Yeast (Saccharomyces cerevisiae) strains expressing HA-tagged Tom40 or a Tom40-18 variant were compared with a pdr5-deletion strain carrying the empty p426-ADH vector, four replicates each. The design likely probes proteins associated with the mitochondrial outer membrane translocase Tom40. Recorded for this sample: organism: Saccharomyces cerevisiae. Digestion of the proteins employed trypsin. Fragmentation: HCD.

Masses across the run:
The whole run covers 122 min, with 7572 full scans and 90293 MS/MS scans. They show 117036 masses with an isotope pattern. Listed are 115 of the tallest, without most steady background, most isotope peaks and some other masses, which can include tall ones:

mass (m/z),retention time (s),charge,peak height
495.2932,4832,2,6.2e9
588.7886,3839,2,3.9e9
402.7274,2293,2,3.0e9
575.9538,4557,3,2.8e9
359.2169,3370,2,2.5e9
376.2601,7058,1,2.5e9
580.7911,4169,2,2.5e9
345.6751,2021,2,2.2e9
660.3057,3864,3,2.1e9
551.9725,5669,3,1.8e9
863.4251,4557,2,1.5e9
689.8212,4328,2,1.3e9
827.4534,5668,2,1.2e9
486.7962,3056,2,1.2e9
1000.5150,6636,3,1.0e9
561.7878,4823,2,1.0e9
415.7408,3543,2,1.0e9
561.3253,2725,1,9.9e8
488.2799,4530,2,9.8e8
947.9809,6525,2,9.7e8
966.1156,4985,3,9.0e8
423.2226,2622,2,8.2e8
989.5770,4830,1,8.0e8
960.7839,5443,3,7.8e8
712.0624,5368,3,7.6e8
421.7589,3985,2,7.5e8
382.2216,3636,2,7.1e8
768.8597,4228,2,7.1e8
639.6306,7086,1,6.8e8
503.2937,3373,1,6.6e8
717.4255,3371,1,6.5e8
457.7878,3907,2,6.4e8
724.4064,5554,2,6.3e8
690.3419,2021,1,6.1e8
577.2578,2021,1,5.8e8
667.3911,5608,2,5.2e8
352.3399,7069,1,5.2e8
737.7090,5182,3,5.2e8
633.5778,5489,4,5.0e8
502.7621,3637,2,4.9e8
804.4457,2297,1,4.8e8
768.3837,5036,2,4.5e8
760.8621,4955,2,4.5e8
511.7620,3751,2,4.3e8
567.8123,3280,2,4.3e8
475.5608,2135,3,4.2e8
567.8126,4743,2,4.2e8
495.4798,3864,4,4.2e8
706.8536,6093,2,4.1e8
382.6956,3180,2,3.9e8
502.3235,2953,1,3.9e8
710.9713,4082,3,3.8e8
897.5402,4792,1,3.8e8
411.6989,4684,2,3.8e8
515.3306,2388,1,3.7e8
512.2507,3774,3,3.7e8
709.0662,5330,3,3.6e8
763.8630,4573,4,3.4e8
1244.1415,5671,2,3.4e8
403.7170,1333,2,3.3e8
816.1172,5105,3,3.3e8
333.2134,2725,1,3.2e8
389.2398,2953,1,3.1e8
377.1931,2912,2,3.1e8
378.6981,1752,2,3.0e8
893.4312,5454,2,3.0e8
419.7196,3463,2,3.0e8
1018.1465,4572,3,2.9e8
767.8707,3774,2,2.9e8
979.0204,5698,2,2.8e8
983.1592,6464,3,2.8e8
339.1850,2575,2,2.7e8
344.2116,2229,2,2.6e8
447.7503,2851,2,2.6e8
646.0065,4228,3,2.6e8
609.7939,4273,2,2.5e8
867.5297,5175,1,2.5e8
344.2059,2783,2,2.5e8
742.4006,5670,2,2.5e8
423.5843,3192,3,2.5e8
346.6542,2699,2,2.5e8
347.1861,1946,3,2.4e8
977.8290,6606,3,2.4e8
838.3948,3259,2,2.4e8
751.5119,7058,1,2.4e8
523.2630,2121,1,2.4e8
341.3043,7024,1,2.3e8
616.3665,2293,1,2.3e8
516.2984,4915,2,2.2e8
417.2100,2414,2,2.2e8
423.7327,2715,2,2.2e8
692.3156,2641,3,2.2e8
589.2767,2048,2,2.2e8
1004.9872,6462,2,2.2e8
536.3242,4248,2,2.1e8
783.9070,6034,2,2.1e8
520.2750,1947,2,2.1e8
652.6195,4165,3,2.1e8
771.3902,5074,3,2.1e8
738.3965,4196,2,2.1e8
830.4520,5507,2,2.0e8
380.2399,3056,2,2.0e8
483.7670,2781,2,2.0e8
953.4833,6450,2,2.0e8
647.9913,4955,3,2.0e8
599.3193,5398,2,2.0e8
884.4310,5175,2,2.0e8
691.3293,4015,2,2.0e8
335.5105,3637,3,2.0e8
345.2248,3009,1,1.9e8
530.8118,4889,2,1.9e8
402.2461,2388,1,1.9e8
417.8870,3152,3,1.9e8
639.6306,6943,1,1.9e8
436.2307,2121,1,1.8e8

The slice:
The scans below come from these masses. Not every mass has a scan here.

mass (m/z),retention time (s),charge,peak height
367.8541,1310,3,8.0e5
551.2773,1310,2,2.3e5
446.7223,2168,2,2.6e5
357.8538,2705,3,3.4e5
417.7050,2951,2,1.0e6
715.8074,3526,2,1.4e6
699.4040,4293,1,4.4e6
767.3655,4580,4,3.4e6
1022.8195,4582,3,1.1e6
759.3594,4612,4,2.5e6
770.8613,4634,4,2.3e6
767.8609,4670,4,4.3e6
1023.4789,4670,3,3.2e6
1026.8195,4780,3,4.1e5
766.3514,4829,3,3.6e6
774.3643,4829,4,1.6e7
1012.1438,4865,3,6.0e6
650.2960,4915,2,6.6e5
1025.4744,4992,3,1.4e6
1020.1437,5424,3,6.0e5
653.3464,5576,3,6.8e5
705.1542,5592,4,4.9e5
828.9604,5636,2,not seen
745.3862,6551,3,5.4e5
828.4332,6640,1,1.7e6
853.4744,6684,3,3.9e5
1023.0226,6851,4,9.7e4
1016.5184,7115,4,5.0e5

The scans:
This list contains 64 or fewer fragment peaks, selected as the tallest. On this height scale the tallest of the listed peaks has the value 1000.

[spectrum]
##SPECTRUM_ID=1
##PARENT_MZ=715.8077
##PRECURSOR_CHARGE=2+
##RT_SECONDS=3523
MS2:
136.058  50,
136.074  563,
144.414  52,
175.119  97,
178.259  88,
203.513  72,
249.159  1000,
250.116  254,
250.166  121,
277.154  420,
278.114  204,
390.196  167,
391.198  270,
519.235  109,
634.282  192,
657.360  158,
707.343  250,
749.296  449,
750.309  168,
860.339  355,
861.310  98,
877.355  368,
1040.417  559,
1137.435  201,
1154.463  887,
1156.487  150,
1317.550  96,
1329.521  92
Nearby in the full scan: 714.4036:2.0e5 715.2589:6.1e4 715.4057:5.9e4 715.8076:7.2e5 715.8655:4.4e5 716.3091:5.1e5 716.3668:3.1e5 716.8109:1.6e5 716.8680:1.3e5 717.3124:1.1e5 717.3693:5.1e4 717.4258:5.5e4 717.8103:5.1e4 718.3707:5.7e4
Proposed sequence: LYNYQDDENEK
Probability: 0.99
Peak annotations: imm. Y (136.07), a2 (249.16), b2 (277.15), internal YN (278.11), y3 (390.20), b3 (391.20), y6 (749.30), y7 (877.36), y8 (1040.42), y9 (1154.46)

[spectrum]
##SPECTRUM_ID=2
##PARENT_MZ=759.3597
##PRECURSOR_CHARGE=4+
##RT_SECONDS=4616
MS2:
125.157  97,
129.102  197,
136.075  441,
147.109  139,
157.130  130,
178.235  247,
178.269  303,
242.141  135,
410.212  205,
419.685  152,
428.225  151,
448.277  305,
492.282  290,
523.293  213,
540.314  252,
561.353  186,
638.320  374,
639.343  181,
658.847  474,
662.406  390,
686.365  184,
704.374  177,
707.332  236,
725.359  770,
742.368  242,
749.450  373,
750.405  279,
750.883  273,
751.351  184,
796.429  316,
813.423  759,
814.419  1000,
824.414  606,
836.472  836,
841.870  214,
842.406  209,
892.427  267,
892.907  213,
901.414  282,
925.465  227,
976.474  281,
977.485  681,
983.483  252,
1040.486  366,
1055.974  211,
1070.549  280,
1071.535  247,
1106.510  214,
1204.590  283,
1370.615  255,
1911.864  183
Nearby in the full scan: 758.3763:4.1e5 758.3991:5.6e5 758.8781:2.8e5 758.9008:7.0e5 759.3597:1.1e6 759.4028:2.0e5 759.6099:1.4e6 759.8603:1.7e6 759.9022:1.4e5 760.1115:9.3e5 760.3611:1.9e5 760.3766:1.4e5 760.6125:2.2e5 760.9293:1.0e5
Proposed sequence: RD[-18.0106]GVLDSVTDQDSKDSTYSM[+15.9949]SSTLSLTK
Probability: 0.75
Lower-ranked matches: RDGVLD[-18.0106]SVTDQDSKDSTYSM[+15.9949]SSTLSLTK [0.10]
Same sequence; the site is what is uncertain.
Peak annotations for the first candidate: y1-18 (129.10), imm. Y (136.08), b4 (410.21), y4 (448.28), b5 (523.29), y5 (561.35), b6 (638.32), y6 (662.41), b7 (725.36), y7 (749.45), a8 (796.43), b8 (824.41), y8 (836.47), b16-18(2+) (841.87), b17-17(2+) (892.91), b17(2+) (901.41), b9 (925.47), b10 (1040.49), y10 (1070.55), b13 (1370.62)

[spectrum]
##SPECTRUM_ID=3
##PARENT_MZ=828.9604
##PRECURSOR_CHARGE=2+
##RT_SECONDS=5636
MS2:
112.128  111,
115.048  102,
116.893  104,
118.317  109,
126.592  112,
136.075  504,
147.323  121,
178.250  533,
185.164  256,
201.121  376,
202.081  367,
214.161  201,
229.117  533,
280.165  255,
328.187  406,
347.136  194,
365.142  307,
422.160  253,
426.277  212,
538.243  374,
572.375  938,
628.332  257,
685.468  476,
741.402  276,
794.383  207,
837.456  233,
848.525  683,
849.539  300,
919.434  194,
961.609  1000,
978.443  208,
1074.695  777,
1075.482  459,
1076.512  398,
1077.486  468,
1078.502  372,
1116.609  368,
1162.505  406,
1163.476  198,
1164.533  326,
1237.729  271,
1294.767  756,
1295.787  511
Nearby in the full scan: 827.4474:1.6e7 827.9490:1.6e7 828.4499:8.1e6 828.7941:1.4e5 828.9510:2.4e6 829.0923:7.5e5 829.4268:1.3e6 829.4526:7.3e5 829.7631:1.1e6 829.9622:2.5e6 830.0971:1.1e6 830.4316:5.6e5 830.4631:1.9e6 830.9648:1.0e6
Proposed sequence: no confident match

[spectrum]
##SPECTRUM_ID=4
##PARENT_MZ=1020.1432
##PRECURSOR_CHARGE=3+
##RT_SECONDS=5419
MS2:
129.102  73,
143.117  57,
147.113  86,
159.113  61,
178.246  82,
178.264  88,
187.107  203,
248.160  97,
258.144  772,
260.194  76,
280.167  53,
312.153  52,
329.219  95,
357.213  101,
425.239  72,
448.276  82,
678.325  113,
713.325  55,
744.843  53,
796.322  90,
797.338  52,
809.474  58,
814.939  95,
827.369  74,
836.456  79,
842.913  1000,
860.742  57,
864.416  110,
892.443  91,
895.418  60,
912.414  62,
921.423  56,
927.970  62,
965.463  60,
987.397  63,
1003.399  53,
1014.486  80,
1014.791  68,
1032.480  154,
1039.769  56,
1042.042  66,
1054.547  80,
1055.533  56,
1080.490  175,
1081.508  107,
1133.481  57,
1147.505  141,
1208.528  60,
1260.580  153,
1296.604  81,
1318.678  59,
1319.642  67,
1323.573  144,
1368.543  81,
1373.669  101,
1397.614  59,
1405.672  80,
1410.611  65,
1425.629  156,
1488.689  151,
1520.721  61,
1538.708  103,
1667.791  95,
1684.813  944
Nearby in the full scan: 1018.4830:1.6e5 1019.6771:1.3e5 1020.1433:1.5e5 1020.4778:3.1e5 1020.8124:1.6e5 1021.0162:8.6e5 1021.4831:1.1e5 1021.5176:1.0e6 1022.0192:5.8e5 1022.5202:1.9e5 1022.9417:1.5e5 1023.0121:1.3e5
Proposed sequence: RDGVLDSVTDQDSKDSTYSMSSTLSLTK + a sodium ion in place of a proton (+21.982 Da) (site open)
Probability: 0.90
Peak annotations: y1-18 (129.10), y1 (147.11), y2 (248.16), y4 (448.28), b6 (678.33), b15(2+) (827.37), y8 (836.46), b8 (864.42), b17-18(2+) (912.41), b17(2+) (921.42), b9 (965.46), y10 (1054.55), b10 (1080.49), y24-17(2+) (1296.60), y12 (1318.68), b12 (1323.57), b26-17(2+) (1397.61), y13 (1405.67), b13 (1410.61), y14 (1520.72), b14 (1538.71)

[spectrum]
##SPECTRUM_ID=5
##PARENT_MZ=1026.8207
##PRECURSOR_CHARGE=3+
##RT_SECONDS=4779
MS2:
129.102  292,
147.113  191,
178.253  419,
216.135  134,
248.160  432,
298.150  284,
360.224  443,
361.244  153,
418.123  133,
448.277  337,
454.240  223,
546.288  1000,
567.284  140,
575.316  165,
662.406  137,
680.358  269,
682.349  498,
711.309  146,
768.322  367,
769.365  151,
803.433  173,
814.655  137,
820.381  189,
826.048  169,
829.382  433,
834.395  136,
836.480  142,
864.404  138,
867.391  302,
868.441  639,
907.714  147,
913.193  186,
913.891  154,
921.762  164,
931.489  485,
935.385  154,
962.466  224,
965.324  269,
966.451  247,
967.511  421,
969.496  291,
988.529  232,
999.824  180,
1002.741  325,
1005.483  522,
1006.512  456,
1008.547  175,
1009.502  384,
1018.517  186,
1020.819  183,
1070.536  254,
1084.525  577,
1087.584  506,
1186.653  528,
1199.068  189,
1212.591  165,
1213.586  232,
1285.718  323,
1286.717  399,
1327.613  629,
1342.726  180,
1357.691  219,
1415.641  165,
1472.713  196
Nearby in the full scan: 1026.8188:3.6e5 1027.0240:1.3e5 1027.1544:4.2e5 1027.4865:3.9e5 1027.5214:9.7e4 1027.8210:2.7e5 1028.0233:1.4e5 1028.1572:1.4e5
Against scan 4, this peptide measures about 20.03 Da heavier. The peaks in common include scan 4's y1, y2 and y4.
Proposed sequence: [+26.0157]-RDGVLDSVTDQDSKDSTYSM[+15.9949]SSTLSLTK
Probability: 0.55
Peak annotations: y1-18 (129.10), y1 (147.11), y2 (248.16), b2 (298.15), y3 (361.24), y4 (448.28), b4 (454.24), y6 (662.41), b6 (682.35), b15-18(2+) (820.38), b15(2+) (829.38), y8 (836.48), b8 (868.44), b9 (969.50), precursor-64(3+) (1005.48), precursor-18(3+) (1020.82), y10 (1070.54), b10 (1084.53), y22(2+) (1199.07), b11 (1212.59), b11 isotope (1213.59), b12 (1327.61), y13-64 (1357.69), y14-64 (1472.71)

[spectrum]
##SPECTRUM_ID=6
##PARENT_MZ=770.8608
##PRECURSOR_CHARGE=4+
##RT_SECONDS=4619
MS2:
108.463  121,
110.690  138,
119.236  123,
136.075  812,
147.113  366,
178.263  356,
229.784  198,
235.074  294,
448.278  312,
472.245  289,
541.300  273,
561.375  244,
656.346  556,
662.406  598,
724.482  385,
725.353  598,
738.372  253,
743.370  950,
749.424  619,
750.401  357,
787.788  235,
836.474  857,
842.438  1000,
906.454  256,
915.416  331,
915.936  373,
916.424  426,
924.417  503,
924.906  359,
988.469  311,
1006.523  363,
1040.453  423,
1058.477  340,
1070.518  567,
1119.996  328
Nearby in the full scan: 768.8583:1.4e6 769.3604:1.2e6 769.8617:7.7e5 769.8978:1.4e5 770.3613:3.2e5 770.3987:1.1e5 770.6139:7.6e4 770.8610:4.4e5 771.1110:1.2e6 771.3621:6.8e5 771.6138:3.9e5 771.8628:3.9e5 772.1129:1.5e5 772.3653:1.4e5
Proposed sequence: RDGVLDSVTDQDS[+27.9949]KDSTYSM[+15.9949]SSTLSLTK
Probability: 0.25
Lower-ranked matches: RDGVLDSVTDQDSKDS[+27.9949]TYSM[+15.9949]SSTLSLTK [0.05]
Same sequence; the site is what is uncertain.
Peak annotations for the first candidate: imm. Y (136.08), y1 (147.11), internal SM[+15.9949] (235.07), y4 (448.28), b9(2+) (472.25), y6 (662.41), b7-18 (725.35), b7 (743.37), y8 (836.47), b8 (842.44), b17-18(2+) (915.42), b17(2+) (924.42), b19-18(2+) (1040.45), y20(2+) (1120.00)

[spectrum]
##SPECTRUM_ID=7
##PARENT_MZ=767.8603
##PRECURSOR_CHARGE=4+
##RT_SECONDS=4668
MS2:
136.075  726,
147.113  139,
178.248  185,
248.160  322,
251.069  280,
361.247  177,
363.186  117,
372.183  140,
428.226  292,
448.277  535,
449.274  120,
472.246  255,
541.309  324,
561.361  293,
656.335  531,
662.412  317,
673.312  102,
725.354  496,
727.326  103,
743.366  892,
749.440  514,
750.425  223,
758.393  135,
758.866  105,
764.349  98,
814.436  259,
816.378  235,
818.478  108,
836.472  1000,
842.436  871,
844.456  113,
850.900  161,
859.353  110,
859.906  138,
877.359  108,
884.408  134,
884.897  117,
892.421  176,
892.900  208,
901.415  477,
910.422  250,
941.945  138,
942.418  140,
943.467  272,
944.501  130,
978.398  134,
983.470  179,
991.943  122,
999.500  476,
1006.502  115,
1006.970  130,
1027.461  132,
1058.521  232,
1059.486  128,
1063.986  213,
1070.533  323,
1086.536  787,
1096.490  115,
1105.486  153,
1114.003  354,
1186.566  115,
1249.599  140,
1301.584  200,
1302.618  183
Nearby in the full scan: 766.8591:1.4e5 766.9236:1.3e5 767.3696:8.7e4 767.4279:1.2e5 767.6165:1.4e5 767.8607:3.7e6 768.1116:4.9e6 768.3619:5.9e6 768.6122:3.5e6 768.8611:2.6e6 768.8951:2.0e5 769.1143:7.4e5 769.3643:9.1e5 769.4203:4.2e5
Relative to scan 4, this peptide measures about 10.00 Da heavier. The peaks in common include scan 4's y1, y2, y4 and y8.
Proposed sequence: RDGVLDSVTDQDSKDSTYSM[+31.9898]SSTLSLTK
Probability: 0.90
Peak annotations: imm. Y (136.08), y1 (147.11), y2 (248.16), internal SM[+31.9898] (251.07), y3 (361.25), b7-18(2+) (363.19), b7(2+) (372.18), b4 (428.23), y4 (448.28), b9(2+) (472.25), b5 (541.31), y5 (561.36), b6 (656.34), y6 (662.41), b7-18 (725.35), b7 (743.37), y7 (749.44), b14(2+) (758.87), a8 (814.44), b15(2+) (816.38), y8 (836.47), b8 (842.44), b16-18(2+) (850.90), b16(2+) (859.91), y16(2+) (884.41), b17-18(2+) (901.42), b17(2+) (910.42), y17(2+) (941.95), b9 (943.47), b18(2+) (991.94), y9 (999.50), b10 (1058.52), y10 (1086.54), y20-17(2+) (1105.49), y20(2+) (1114.00), b11 (1186.57), y11 (1249.60), b12 (1301.58)

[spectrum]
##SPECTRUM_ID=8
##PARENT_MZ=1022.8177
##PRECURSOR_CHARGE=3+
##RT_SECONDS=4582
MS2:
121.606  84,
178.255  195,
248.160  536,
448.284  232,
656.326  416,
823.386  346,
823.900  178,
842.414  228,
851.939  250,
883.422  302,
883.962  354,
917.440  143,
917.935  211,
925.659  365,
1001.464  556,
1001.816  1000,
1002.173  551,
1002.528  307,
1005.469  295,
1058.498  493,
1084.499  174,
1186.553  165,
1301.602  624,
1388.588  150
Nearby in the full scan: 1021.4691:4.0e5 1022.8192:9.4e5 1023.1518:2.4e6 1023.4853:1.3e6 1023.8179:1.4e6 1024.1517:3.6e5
Proposed sequence: RDGVLDSVTDQDSK[+14.0157]DSTYSM[+15.9949]SSTLSLTK
Probability: 0.30
Lower-ranked matches: RDGVLDSVTDQDSKD[+14.0157]STYSM[+15.9949]SSTLSLTK [0.10]
Same sequence; the site is what is uncertain.
Peak annotations for the first candidate: y2 (248.16), y4 (448.28), b6 (656.33), b15(2+) (823.39), y16(2+) (883.42), b17(2+) (917.44), b17(2+) isotope (917.94), b10 (1058.50), b11 (1186.55), b12 (1301.60)

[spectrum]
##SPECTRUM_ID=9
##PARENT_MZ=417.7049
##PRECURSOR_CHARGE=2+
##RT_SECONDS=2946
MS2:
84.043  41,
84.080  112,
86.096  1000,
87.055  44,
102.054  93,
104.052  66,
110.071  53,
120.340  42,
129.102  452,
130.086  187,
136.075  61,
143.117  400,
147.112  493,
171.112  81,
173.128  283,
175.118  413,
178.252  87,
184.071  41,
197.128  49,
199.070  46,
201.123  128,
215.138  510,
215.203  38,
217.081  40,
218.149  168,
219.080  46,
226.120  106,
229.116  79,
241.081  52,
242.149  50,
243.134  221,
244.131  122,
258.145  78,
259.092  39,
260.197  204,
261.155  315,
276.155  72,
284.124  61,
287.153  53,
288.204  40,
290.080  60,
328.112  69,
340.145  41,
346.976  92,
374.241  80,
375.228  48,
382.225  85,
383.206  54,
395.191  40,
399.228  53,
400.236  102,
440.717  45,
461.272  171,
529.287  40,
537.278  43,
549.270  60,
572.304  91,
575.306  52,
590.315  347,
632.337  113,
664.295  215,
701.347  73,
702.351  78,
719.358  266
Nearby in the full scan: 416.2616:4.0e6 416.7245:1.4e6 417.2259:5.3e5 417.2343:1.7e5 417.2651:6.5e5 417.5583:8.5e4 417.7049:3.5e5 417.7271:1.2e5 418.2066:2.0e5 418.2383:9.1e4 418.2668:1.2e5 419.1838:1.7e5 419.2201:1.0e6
Proposed sequence: GIDC[+71.0371]VEK
Probability: 0.90
Peak annotations: imm. E-18 (84.04), imm. K-17 (84.08), imm. L/I (86.10), imm. E (102.05), y1-18 (129.10), y1-17 (130.09), a2 (143.12), y1 (147.11), b2 (171.11), a3 (258.15), y2 (276.16), y4 (549.27), y5 (664.30)

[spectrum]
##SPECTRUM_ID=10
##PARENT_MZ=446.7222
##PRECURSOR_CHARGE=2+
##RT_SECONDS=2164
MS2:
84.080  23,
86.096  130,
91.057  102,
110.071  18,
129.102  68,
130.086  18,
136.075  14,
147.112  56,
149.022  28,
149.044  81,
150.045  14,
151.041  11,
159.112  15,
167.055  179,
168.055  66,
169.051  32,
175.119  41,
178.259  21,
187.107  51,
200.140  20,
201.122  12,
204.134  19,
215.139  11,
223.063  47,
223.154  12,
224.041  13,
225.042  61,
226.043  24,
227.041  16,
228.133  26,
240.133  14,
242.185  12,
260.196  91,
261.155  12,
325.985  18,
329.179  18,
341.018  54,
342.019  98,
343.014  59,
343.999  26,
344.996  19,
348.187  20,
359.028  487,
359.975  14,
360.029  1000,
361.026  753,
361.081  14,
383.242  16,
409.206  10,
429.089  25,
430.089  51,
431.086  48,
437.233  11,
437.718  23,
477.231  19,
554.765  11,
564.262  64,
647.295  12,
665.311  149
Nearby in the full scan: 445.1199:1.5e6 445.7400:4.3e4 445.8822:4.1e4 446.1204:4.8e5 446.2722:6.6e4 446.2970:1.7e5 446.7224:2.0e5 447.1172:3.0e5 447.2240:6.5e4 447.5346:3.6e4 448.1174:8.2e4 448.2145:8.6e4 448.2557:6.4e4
Proposed sequence: GGITSESNK
Probability: 0.90
Peak annotations: imm. K-17 (84.08), imm. L/I (86.10), y1-18 (129.10), y1-17 (130.09), y1 (147.11), a3 (200.14), b3 (228.13), y2 (261.16), b4 (329.18), y3 (348.19), y8-18(2+) (409.21), precursor-18(2+) (437.72), y4 (477.23), y5 (564.26), y6-18 (647.30), y6 (665.31)

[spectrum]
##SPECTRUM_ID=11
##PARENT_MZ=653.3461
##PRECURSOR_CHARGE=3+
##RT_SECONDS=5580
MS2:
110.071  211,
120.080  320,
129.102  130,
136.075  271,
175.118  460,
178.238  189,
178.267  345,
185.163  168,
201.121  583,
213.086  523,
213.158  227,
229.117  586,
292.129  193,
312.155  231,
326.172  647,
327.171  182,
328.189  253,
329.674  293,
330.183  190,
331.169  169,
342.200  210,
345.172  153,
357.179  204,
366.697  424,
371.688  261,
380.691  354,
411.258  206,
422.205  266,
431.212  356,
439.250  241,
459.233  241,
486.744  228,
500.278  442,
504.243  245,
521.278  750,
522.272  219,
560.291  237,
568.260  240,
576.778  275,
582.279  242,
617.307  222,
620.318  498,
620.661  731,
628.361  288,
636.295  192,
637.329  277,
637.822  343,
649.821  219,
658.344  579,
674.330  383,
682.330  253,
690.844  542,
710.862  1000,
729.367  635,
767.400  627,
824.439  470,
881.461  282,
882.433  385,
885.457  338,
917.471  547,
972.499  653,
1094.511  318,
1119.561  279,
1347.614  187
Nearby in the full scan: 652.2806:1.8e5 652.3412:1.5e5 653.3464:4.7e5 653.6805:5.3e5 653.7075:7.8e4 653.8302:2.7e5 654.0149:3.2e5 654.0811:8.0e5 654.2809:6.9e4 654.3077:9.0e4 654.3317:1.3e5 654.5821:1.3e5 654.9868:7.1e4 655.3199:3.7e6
Proposed sequence: VPDILFGDAISSDKPIDR
Probability: 0.90
Peak annotations: imm. F (120.08), y1 (175.12), b3 (312.16), y8(2+) (459.23), y4 (500.28), y12(2+) (637.33), y13(2+) (710.86), y14(2+) (767.40), y16(2+) (881.46), y8 (917.47)

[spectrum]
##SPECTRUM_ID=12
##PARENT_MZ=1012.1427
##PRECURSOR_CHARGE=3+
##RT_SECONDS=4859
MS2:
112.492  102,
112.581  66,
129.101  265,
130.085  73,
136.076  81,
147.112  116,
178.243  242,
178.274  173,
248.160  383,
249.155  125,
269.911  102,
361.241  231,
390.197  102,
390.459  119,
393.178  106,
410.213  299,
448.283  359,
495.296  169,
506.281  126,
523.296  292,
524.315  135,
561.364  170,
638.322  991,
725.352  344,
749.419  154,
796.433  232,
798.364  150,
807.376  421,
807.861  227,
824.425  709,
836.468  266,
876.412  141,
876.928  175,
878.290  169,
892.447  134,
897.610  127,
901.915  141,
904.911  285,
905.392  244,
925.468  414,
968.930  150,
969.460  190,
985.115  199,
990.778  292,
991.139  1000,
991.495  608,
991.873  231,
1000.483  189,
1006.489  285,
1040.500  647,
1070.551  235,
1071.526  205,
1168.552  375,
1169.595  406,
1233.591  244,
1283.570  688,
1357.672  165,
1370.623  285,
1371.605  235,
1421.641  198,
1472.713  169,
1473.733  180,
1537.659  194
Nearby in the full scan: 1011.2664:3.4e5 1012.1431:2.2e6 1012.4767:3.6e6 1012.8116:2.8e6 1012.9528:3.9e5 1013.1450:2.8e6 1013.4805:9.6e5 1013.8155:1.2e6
Relative to scan 4, this peptide measures about 24.00 Da lighter. Shared peaks include scan 4's y1, y2, y4 and y8.
Proposed sequence: RD[-18.0106]GVLDSVTDQDSKDSTYSM[+15.9949]SSTLSLTK
Probability: 0.85
Peak annotations: y1-18 (129.10), y1-17 (130.09), imm. Y (136.08), y1 (147.11), y2 (248.16), y3 (361.24), b4 (410.21), y4 (448.28), b5-17 (506.28), b5 (523.30), y5 (561.36), b6 (638.32), b7 (725.35), b15-18(2+) (798.36), b15(2+) (807.38), b8 (824.43), y8 (836.47), y16(2+) (876.41), b9 (925.47), b10 (1040.50), y10 (1070.55), b11 (1168.55), y11-64 (1169.60), y11 (1233.59), b12 (1283.57), y13-64 (1357.67), b13 (1370.62), y14-64 (1472.71)

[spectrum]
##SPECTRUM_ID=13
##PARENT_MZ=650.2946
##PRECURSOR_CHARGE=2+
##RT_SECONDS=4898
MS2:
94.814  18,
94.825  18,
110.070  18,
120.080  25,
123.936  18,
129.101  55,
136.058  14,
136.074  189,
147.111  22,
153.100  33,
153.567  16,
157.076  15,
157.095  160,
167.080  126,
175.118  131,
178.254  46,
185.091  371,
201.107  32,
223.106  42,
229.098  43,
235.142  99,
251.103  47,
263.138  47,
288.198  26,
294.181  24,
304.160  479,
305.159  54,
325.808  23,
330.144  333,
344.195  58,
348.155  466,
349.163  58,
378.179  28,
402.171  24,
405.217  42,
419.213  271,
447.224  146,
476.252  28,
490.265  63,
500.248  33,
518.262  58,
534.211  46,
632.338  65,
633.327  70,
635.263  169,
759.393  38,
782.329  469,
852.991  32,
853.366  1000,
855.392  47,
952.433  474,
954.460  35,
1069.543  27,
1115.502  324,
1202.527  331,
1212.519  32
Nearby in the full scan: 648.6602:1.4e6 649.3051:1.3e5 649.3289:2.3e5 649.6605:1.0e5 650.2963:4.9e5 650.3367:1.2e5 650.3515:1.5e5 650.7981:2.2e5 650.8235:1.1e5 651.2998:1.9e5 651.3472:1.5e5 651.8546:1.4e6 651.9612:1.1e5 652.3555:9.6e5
Proposed sequence: PSYVAFTDDER
Probability: 0.99
Peak annotations: imm. F (120.08), imm. Y (136.07), a2 (157.10), b2-18 (167.08), y1 (175.12), b2 (185.09), internal SY-28 (223.11), internal YV-28 (235.14), internal SY (251.10), internal YV (263.14), y2 (304.16), b3-18 (330.14), b3 (348.16), b4 (447.22), a5 (490.27), b5-18 (500.25), b5 (518.26), y4 (534.21), y5 (635.26), y6 (782.33), y7 (853.37), y8 (952.43), y9 (1115.50), y10 (1202.53)

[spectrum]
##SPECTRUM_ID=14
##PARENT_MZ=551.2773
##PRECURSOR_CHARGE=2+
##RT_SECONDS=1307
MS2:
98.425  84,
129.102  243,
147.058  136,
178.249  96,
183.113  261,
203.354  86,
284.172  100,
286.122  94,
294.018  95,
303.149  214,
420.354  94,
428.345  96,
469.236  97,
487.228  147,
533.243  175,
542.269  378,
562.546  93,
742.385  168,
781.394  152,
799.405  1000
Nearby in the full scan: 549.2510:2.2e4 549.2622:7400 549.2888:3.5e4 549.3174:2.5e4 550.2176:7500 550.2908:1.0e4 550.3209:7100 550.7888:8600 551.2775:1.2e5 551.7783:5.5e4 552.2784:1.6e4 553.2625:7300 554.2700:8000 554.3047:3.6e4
Proposed sequence: C[+71.0371]KGTVGNSHK
Probability: 0.90
Peak annotations: y1-18 (129.10), a1 (147.06), y2 (284.17), b2-17 (286.12), b2 (303.15), y5 (542.27), y7 (742.39), y8-18 (781.39), y8 (799.41)

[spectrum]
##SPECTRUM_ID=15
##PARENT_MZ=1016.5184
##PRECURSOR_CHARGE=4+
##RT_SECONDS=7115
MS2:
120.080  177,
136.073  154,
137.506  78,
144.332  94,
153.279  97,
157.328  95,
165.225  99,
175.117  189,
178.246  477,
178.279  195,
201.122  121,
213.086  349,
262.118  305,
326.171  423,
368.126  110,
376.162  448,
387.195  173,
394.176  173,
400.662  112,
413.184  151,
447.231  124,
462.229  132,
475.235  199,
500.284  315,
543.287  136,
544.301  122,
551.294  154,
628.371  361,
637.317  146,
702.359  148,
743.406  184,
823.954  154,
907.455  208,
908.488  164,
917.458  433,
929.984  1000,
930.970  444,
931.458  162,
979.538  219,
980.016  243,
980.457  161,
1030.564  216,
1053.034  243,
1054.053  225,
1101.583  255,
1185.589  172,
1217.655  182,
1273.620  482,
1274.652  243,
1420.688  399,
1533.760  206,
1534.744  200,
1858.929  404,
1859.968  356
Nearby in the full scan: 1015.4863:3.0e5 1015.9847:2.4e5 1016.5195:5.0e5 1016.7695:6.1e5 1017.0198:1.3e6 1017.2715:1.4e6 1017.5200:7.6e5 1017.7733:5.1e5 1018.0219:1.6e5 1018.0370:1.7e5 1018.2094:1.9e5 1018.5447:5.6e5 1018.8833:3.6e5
Compared with scan 11, the neutral mass is about 2105.03 Da heavier. Shared peaks include that scan's y1, y4, y8 and y12(2+).
Proposed sequence: FNNVLLTADKFASAGYM[+15.9949]VFVPDILFGDAISSDKPIDR
Probability: 0.90
Peak annotations: imm. F (120.08), imm. Y (136.07), y1 (175.12), internal IS (201.12), internal PD (213.09), b2 (262.12), internal PDI (326.17), internal GYM[+15.9949] (368.13), b3 (376.16), internal M[+15.9949]VF (394.18), a4 (447.23), internal ADKF (462.23), b4 (475.24), y4 (500.28), y10(2+) (551.29), y5 (628.37), y12(2+) (637.32), y19(3+) (702.36), y6 (743.41), y15(2+) (823.95), y8 (917.46), y17(2+) (929.98), y9 (1030.56), y19(2+) (1053.03), y10 (1101.58), y12 (1273.62), y13 (1420.69), y14 (1533.76), y17 (1858.93)

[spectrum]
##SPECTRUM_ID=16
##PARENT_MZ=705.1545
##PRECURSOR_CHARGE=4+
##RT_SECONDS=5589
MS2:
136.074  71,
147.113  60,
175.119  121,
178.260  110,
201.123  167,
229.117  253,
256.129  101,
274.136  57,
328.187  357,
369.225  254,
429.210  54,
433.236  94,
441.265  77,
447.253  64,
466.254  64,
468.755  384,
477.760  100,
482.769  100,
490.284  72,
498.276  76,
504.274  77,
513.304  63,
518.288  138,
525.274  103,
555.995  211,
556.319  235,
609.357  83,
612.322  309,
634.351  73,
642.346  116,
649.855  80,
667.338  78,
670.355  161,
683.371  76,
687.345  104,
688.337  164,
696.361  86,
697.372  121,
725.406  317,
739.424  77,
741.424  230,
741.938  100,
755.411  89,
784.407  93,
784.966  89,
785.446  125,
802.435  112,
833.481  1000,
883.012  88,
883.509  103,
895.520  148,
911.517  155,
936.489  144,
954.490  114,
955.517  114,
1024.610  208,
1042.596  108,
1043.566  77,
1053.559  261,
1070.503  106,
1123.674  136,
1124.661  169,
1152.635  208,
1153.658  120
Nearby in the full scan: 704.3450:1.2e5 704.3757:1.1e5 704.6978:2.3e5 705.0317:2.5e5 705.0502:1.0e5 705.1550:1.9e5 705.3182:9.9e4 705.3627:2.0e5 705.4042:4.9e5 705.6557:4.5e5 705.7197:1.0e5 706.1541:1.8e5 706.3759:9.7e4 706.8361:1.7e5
Proposed sequence: IQNR[+14.0157]QAAASVVPSASSLVITALKEPPR
Probability: 0.35
Peak annotations: y1 (175.12), internal SL (201.12), internal PSA (256.13), y3 (369.23), b9-18(2+) (468.76), b9(2+) (477.76), y4 (498.28), b10-18(2+) (518.29), y16(3+) (556.00), b6 (725.41), y14(2+) (741.42), y15(2+) (784.97), y16(2+) (833.48), y17(2+) (883.01), y17(2+) isotope (883.51), y8 (911.52), b9-18 (936.49), y9 (1024.61), y10 (1123.67), a11 (1124.66), b11 (1152.64)

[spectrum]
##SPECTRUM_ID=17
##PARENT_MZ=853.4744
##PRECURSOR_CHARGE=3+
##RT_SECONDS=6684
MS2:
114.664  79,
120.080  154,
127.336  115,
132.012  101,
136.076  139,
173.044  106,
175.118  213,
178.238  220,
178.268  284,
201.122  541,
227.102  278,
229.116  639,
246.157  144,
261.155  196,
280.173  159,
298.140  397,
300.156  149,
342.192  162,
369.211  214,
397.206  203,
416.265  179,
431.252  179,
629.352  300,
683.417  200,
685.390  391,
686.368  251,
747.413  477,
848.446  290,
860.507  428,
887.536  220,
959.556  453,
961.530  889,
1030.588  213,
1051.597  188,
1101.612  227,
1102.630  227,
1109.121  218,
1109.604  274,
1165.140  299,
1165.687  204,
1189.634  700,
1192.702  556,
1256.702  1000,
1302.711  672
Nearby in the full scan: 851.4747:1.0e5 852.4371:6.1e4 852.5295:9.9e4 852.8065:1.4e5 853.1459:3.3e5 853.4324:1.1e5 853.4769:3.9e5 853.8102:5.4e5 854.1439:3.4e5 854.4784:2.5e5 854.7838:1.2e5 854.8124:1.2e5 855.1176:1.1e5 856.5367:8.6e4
Proposed sequence: KGDTVAIYLPMIPEAVIAM[+15.9949]LAVAR
Probability: 0.99
Peak annotations: imm. Y (136.08), y1 (175.12), internal TV (201.12), internal PE (227.10), y2 (246.16), internal PEA (298.14), internal EAV (300.16), internal PEAV (397.21), y4 (416.27), y7-64 (683.42), b7 (685.39), y7 (747.41), b8 (848.45), y8 (860.51), y9 (959.56), b9 (961.53), y10 (1030.59), b11 (1189.63), y12-64 (1192.70), y12 (1256.70), b12 (1302.71)

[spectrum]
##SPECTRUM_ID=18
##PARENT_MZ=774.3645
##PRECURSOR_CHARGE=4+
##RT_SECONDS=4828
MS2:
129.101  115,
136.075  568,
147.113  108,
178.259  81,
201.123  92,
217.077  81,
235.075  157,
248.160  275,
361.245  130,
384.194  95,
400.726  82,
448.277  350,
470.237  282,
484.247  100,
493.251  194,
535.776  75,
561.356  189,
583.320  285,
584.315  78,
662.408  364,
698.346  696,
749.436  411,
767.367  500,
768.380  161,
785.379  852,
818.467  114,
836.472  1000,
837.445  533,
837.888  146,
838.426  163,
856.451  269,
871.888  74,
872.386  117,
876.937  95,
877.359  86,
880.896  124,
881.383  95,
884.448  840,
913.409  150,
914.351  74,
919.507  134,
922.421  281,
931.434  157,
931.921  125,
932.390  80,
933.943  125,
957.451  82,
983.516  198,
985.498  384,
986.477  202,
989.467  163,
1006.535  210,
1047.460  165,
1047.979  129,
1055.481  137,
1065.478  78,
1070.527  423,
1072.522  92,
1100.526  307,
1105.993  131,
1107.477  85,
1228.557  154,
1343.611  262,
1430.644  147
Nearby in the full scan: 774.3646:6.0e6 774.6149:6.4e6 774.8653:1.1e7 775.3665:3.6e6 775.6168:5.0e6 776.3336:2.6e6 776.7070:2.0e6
Relative to scan 12, this peptide measures about 60.02 Da heavier. Recurring here: that scan's y1, y2, y3, y4, y5, y8 and y10. Shifted by that mass: scan 12's b4 to 470.24, b5 to 583.32, b6 to 698.35, b7 to 785.38, b8 to 884.45.
Proposed sequence: [+42.0106]-RDGVLDSVTDQDSKDSTYSM[+15.9949]SSTLSLTK
Probability: 0.50
Peak annotations: y1-18 (129.10), imm. Y (136.08), y1 (147.11), internal VT (201.12), internal SM[+15.9949] (235.08), y2 (248.16), y3 (361.25), b7-18(2+) (384.19), y4 (448.28), b4 (470.24), b9-18(2+) (484.25), b9(2+) (493.25), y10(2+) (535.78), y5 (561.36), b5 (583.32), y6 (662.41), b6 (698.35), y7 (749.44), b7-18 (767.37), b7 (785.38), y8-18 (818.47), y8 (836.47), a8 (856.45), b16-18(2+) (871.89), b16-17(2+) (872.39), b16(2+) (880.90), b8 (884.45), y9-64 (919.51), b17-18(2+) (922.42), b17(2+) (931.43), y17(2+) (933.94), y9 (983.52), b9 (985.50), y18-17(2+) (989.47), b19-18(2+) (1047.46), y19(2+) (1055.48), y10 (1070.53), a10 (1072.52), b10 (1100.53), y20(2+) (1105.99), b12 (1343.61), b13 (1430.64)

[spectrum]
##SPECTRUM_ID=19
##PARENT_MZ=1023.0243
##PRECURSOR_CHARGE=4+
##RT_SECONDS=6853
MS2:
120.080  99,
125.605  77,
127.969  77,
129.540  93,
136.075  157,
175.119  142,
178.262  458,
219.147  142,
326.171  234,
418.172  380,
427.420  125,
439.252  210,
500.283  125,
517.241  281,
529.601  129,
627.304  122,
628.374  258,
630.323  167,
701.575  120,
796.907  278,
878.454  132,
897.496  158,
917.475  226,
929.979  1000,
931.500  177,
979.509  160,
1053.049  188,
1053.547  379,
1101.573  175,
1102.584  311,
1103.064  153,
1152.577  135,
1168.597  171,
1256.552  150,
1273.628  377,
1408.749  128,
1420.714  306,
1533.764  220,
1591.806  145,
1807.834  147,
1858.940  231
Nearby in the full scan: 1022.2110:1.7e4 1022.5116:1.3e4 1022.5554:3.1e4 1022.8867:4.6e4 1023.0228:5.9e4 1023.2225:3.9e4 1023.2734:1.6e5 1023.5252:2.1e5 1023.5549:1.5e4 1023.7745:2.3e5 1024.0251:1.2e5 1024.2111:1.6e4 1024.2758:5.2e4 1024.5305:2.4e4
Proposed sequence: [+42.0106]-FNNVLLTADKFASAGYMVFVPDILFGDAISSDKPIDR
Probability: 0.35
Peak annotations: imm. F (120.08), imm. Y (136.08), y1 (175.12), internal PDI (326.17), b3 (418.17), internal PDIL (439.25), y4 (500.28), b4 (517.24), y5 (628.37), b5 (630.32), b8-18 (897.50), y8 (917.48), y17(2+) (929.98), y18(2+) (979.51), y19(2+) (1053.05), y19(2+) isotope (1053.55), y10 (1101.57), y20(2+) (1102.58), y12 (1273.63), b25(2+) (1408.75), y13 (1420.71), y14 (1533.76), b15 (1591.81), y17 (1858.94)

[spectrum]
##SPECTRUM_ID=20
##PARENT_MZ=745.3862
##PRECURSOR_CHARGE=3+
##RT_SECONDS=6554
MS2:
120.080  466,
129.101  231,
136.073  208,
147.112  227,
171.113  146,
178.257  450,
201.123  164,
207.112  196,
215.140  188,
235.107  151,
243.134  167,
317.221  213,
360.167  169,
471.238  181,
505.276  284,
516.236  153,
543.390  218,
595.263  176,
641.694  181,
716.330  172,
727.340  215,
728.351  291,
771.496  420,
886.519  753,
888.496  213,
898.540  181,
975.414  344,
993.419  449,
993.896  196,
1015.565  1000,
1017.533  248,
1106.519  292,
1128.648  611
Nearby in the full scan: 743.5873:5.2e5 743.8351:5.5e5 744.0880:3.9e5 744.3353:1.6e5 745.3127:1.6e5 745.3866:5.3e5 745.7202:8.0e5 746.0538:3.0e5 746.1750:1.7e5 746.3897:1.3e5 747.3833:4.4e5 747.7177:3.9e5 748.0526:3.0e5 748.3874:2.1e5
Proposed sequence: EKEEFQDSILEDLDLLGIK
Probability: 0.99
Peak annotations: imm. F (120.08), y1-18 (129.10), y1 (147.11), internal LG (171.11), internal SI (201.12), internal LE-28 (215.14), internal LE (243.13), y3 (317.22), b4 (516.24), y5 (543.39), y7 (771.50), y8 (886.52), b8-18 (975.41), b8 (993.42), y9 (1015.57), b9 (1106.52), y10 (1128.65)

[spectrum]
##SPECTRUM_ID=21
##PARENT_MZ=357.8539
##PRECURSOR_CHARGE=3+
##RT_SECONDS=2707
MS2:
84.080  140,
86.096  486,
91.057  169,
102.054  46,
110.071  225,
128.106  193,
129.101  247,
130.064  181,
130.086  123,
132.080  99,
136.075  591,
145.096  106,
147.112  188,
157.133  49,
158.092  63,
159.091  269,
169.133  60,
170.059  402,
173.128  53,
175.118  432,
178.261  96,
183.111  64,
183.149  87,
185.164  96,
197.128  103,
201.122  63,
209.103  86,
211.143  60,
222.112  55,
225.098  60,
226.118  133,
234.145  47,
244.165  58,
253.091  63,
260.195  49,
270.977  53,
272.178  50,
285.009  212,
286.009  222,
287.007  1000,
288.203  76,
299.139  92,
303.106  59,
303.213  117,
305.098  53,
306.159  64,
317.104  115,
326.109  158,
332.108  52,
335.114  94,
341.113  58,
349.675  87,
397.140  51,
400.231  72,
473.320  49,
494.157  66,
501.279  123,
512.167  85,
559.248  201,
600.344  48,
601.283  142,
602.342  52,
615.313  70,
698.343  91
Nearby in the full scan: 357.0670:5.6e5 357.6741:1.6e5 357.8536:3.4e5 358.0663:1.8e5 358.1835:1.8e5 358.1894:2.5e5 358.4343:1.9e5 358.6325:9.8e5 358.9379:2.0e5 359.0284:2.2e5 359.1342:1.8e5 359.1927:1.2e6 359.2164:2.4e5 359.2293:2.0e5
Proposed sequence: LYYQDNKK
Probability: 0.60
Peak annotations: imm. K-17 (84.08), imm. L/I (86.10), y1-18 (129.10), y1-17 (130.09), imm. Y (136.08), y1 (147.11), y5-17 (615.31)

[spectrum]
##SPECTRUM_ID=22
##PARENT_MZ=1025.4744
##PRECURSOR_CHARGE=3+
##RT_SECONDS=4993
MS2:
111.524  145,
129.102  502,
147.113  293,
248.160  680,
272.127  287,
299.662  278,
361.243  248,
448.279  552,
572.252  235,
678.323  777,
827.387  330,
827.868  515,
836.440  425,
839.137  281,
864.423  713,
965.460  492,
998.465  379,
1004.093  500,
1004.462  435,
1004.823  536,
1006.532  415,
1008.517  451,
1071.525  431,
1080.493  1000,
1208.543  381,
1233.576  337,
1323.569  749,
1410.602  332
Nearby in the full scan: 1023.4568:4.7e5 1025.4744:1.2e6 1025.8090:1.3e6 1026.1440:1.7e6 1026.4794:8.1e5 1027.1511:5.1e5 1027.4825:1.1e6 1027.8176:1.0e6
Proposed sequence: RDGVLDSVTDQDSKDSTYSM[+15.9949]SSTLSLTK with a sodium ion in place of a proton (+21.982 Da); the site is not settled
Probability: 0.40
Peak annotations: y1-18 (129.10), y1 (147.11), y2 (248.16), y3 (361.24), y4 (448.28), b6 (678.32), b8 (864.42), b9 (965.46), b10 (1080.49), b11 (1208.54), b12 (1323.57), b13 (1410.60)

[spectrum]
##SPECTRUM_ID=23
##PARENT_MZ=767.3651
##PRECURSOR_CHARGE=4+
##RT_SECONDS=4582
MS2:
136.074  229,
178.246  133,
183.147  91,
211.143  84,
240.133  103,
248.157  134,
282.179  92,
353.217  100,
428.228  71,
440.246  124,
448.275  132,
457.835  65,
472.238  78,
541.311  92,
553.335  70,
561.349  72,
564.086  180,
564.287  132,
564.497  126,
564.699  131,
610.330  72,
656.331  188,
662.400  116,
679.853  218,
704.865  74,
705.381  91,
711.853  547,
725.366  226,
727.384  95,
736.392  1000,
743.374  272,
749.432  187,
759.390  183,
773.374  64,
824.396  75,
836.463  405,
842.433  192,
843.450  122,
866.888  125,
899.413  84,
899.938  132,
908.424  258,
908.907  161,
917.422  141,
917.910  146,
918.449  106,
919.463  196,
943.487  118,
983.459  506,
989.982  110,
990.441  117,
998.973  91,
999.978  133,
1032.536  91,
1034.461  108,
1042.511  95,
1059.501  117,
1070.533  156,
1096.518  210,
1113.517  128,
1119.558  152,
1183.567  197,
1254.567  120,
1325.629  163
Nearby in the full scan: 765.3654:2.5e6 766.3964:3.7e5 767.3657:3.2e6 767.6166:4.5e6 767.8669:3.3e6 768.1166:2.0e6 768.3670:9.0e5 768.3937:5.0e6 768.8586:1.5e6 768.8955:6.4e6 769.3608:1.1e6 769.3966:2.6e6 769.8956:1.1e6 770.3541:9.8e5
Proposed sequence: no peptide assigned

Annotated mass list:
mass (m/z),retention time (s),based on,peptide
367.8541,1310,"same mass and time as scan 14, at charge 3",C[+71.0371]KGTVGNSHK
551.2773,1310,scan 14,C[+71.0371]KGTVGNSHK
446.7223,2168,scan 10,GGITSESNK
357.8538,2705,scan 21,LYYQDNKK (uncertain)
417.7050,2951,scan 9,GIDC[+71.0371]VEK
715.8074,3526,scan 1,LYNYQDDENEK
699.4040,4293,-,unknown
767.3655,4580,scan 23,unknown
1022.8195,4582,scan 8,RDGVLDSVTDQDSK[+14.0157]DSTYSM[+15.9949]SSTLSLTK (only a guess)
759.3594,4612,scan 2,RD[-18.0106]GVLDSVTDQDSKDSTYSM[+15.9949]SSTLSLTK (site uncertain)
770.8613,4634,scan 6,RDGVLDSVTDQDS[+27.9949]KDSTYSM[+15.9949]SSTLSLTK (only a guess)
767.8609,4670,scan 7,RDGVLDSVTDQDSKDSTYSM[+31.9898]SSTLSLTK
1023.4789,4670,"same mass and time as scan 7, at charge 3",RDGVLDSVTDQDSKDSTYSM[+31.9898]SSTLSLTK
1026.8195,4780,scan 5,[+26.0157]-RDGVLDSVTDQDSKDSTYSM[+15.9949]SSTLSLTK (uncertain)
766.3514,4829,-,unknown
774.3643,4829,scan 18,[+42.0106]-RDGVLDSVTDQDSKDSTYSM[+15.9949]SSTLSLTK (uncertain)
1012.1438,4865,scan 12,RD[-18.0106]GVLDSVTDQDSKDSTYSM[+15.9949]SSTLSLTK
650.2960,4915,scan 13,PSYVAFTDDER
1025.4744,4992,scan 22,"RDGVLDSVTDQDSKDSTYSM[+15.9949]SSTLSLTK, carrying a sodium ion in place of a proton (+21.982 Da) at an undetermined site (only a guess)"
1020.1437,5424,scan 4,RDGVLDSVTDQDSKDSTYSMSSTLSLTK + a sodium ion in place of a proton (+21.982 Da) (site open)
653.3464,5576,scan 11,VPDILFGDAISSDKPIDR
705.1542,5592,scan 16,IQNR[+14.0157]QAAASVVPSASSLVITALKEPPR (only a guess)
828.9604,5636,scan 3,unknown
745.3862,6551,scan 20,EKEEFQDSILEDLDLLGIK
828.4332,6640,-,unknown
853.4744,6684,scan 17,KGDTVAIYLPMIPEAVIAM[+15.9949]LAVAR
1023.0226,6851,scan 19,[+42.0106]-FNNVLLTADKFASAGYMVFVPDILFGDAISSDKPIDR (only a guess)
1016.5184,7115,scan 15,FNNVLLTADKFASAGYM[+15.9949]VFVPDILFGDAISSDKPIDR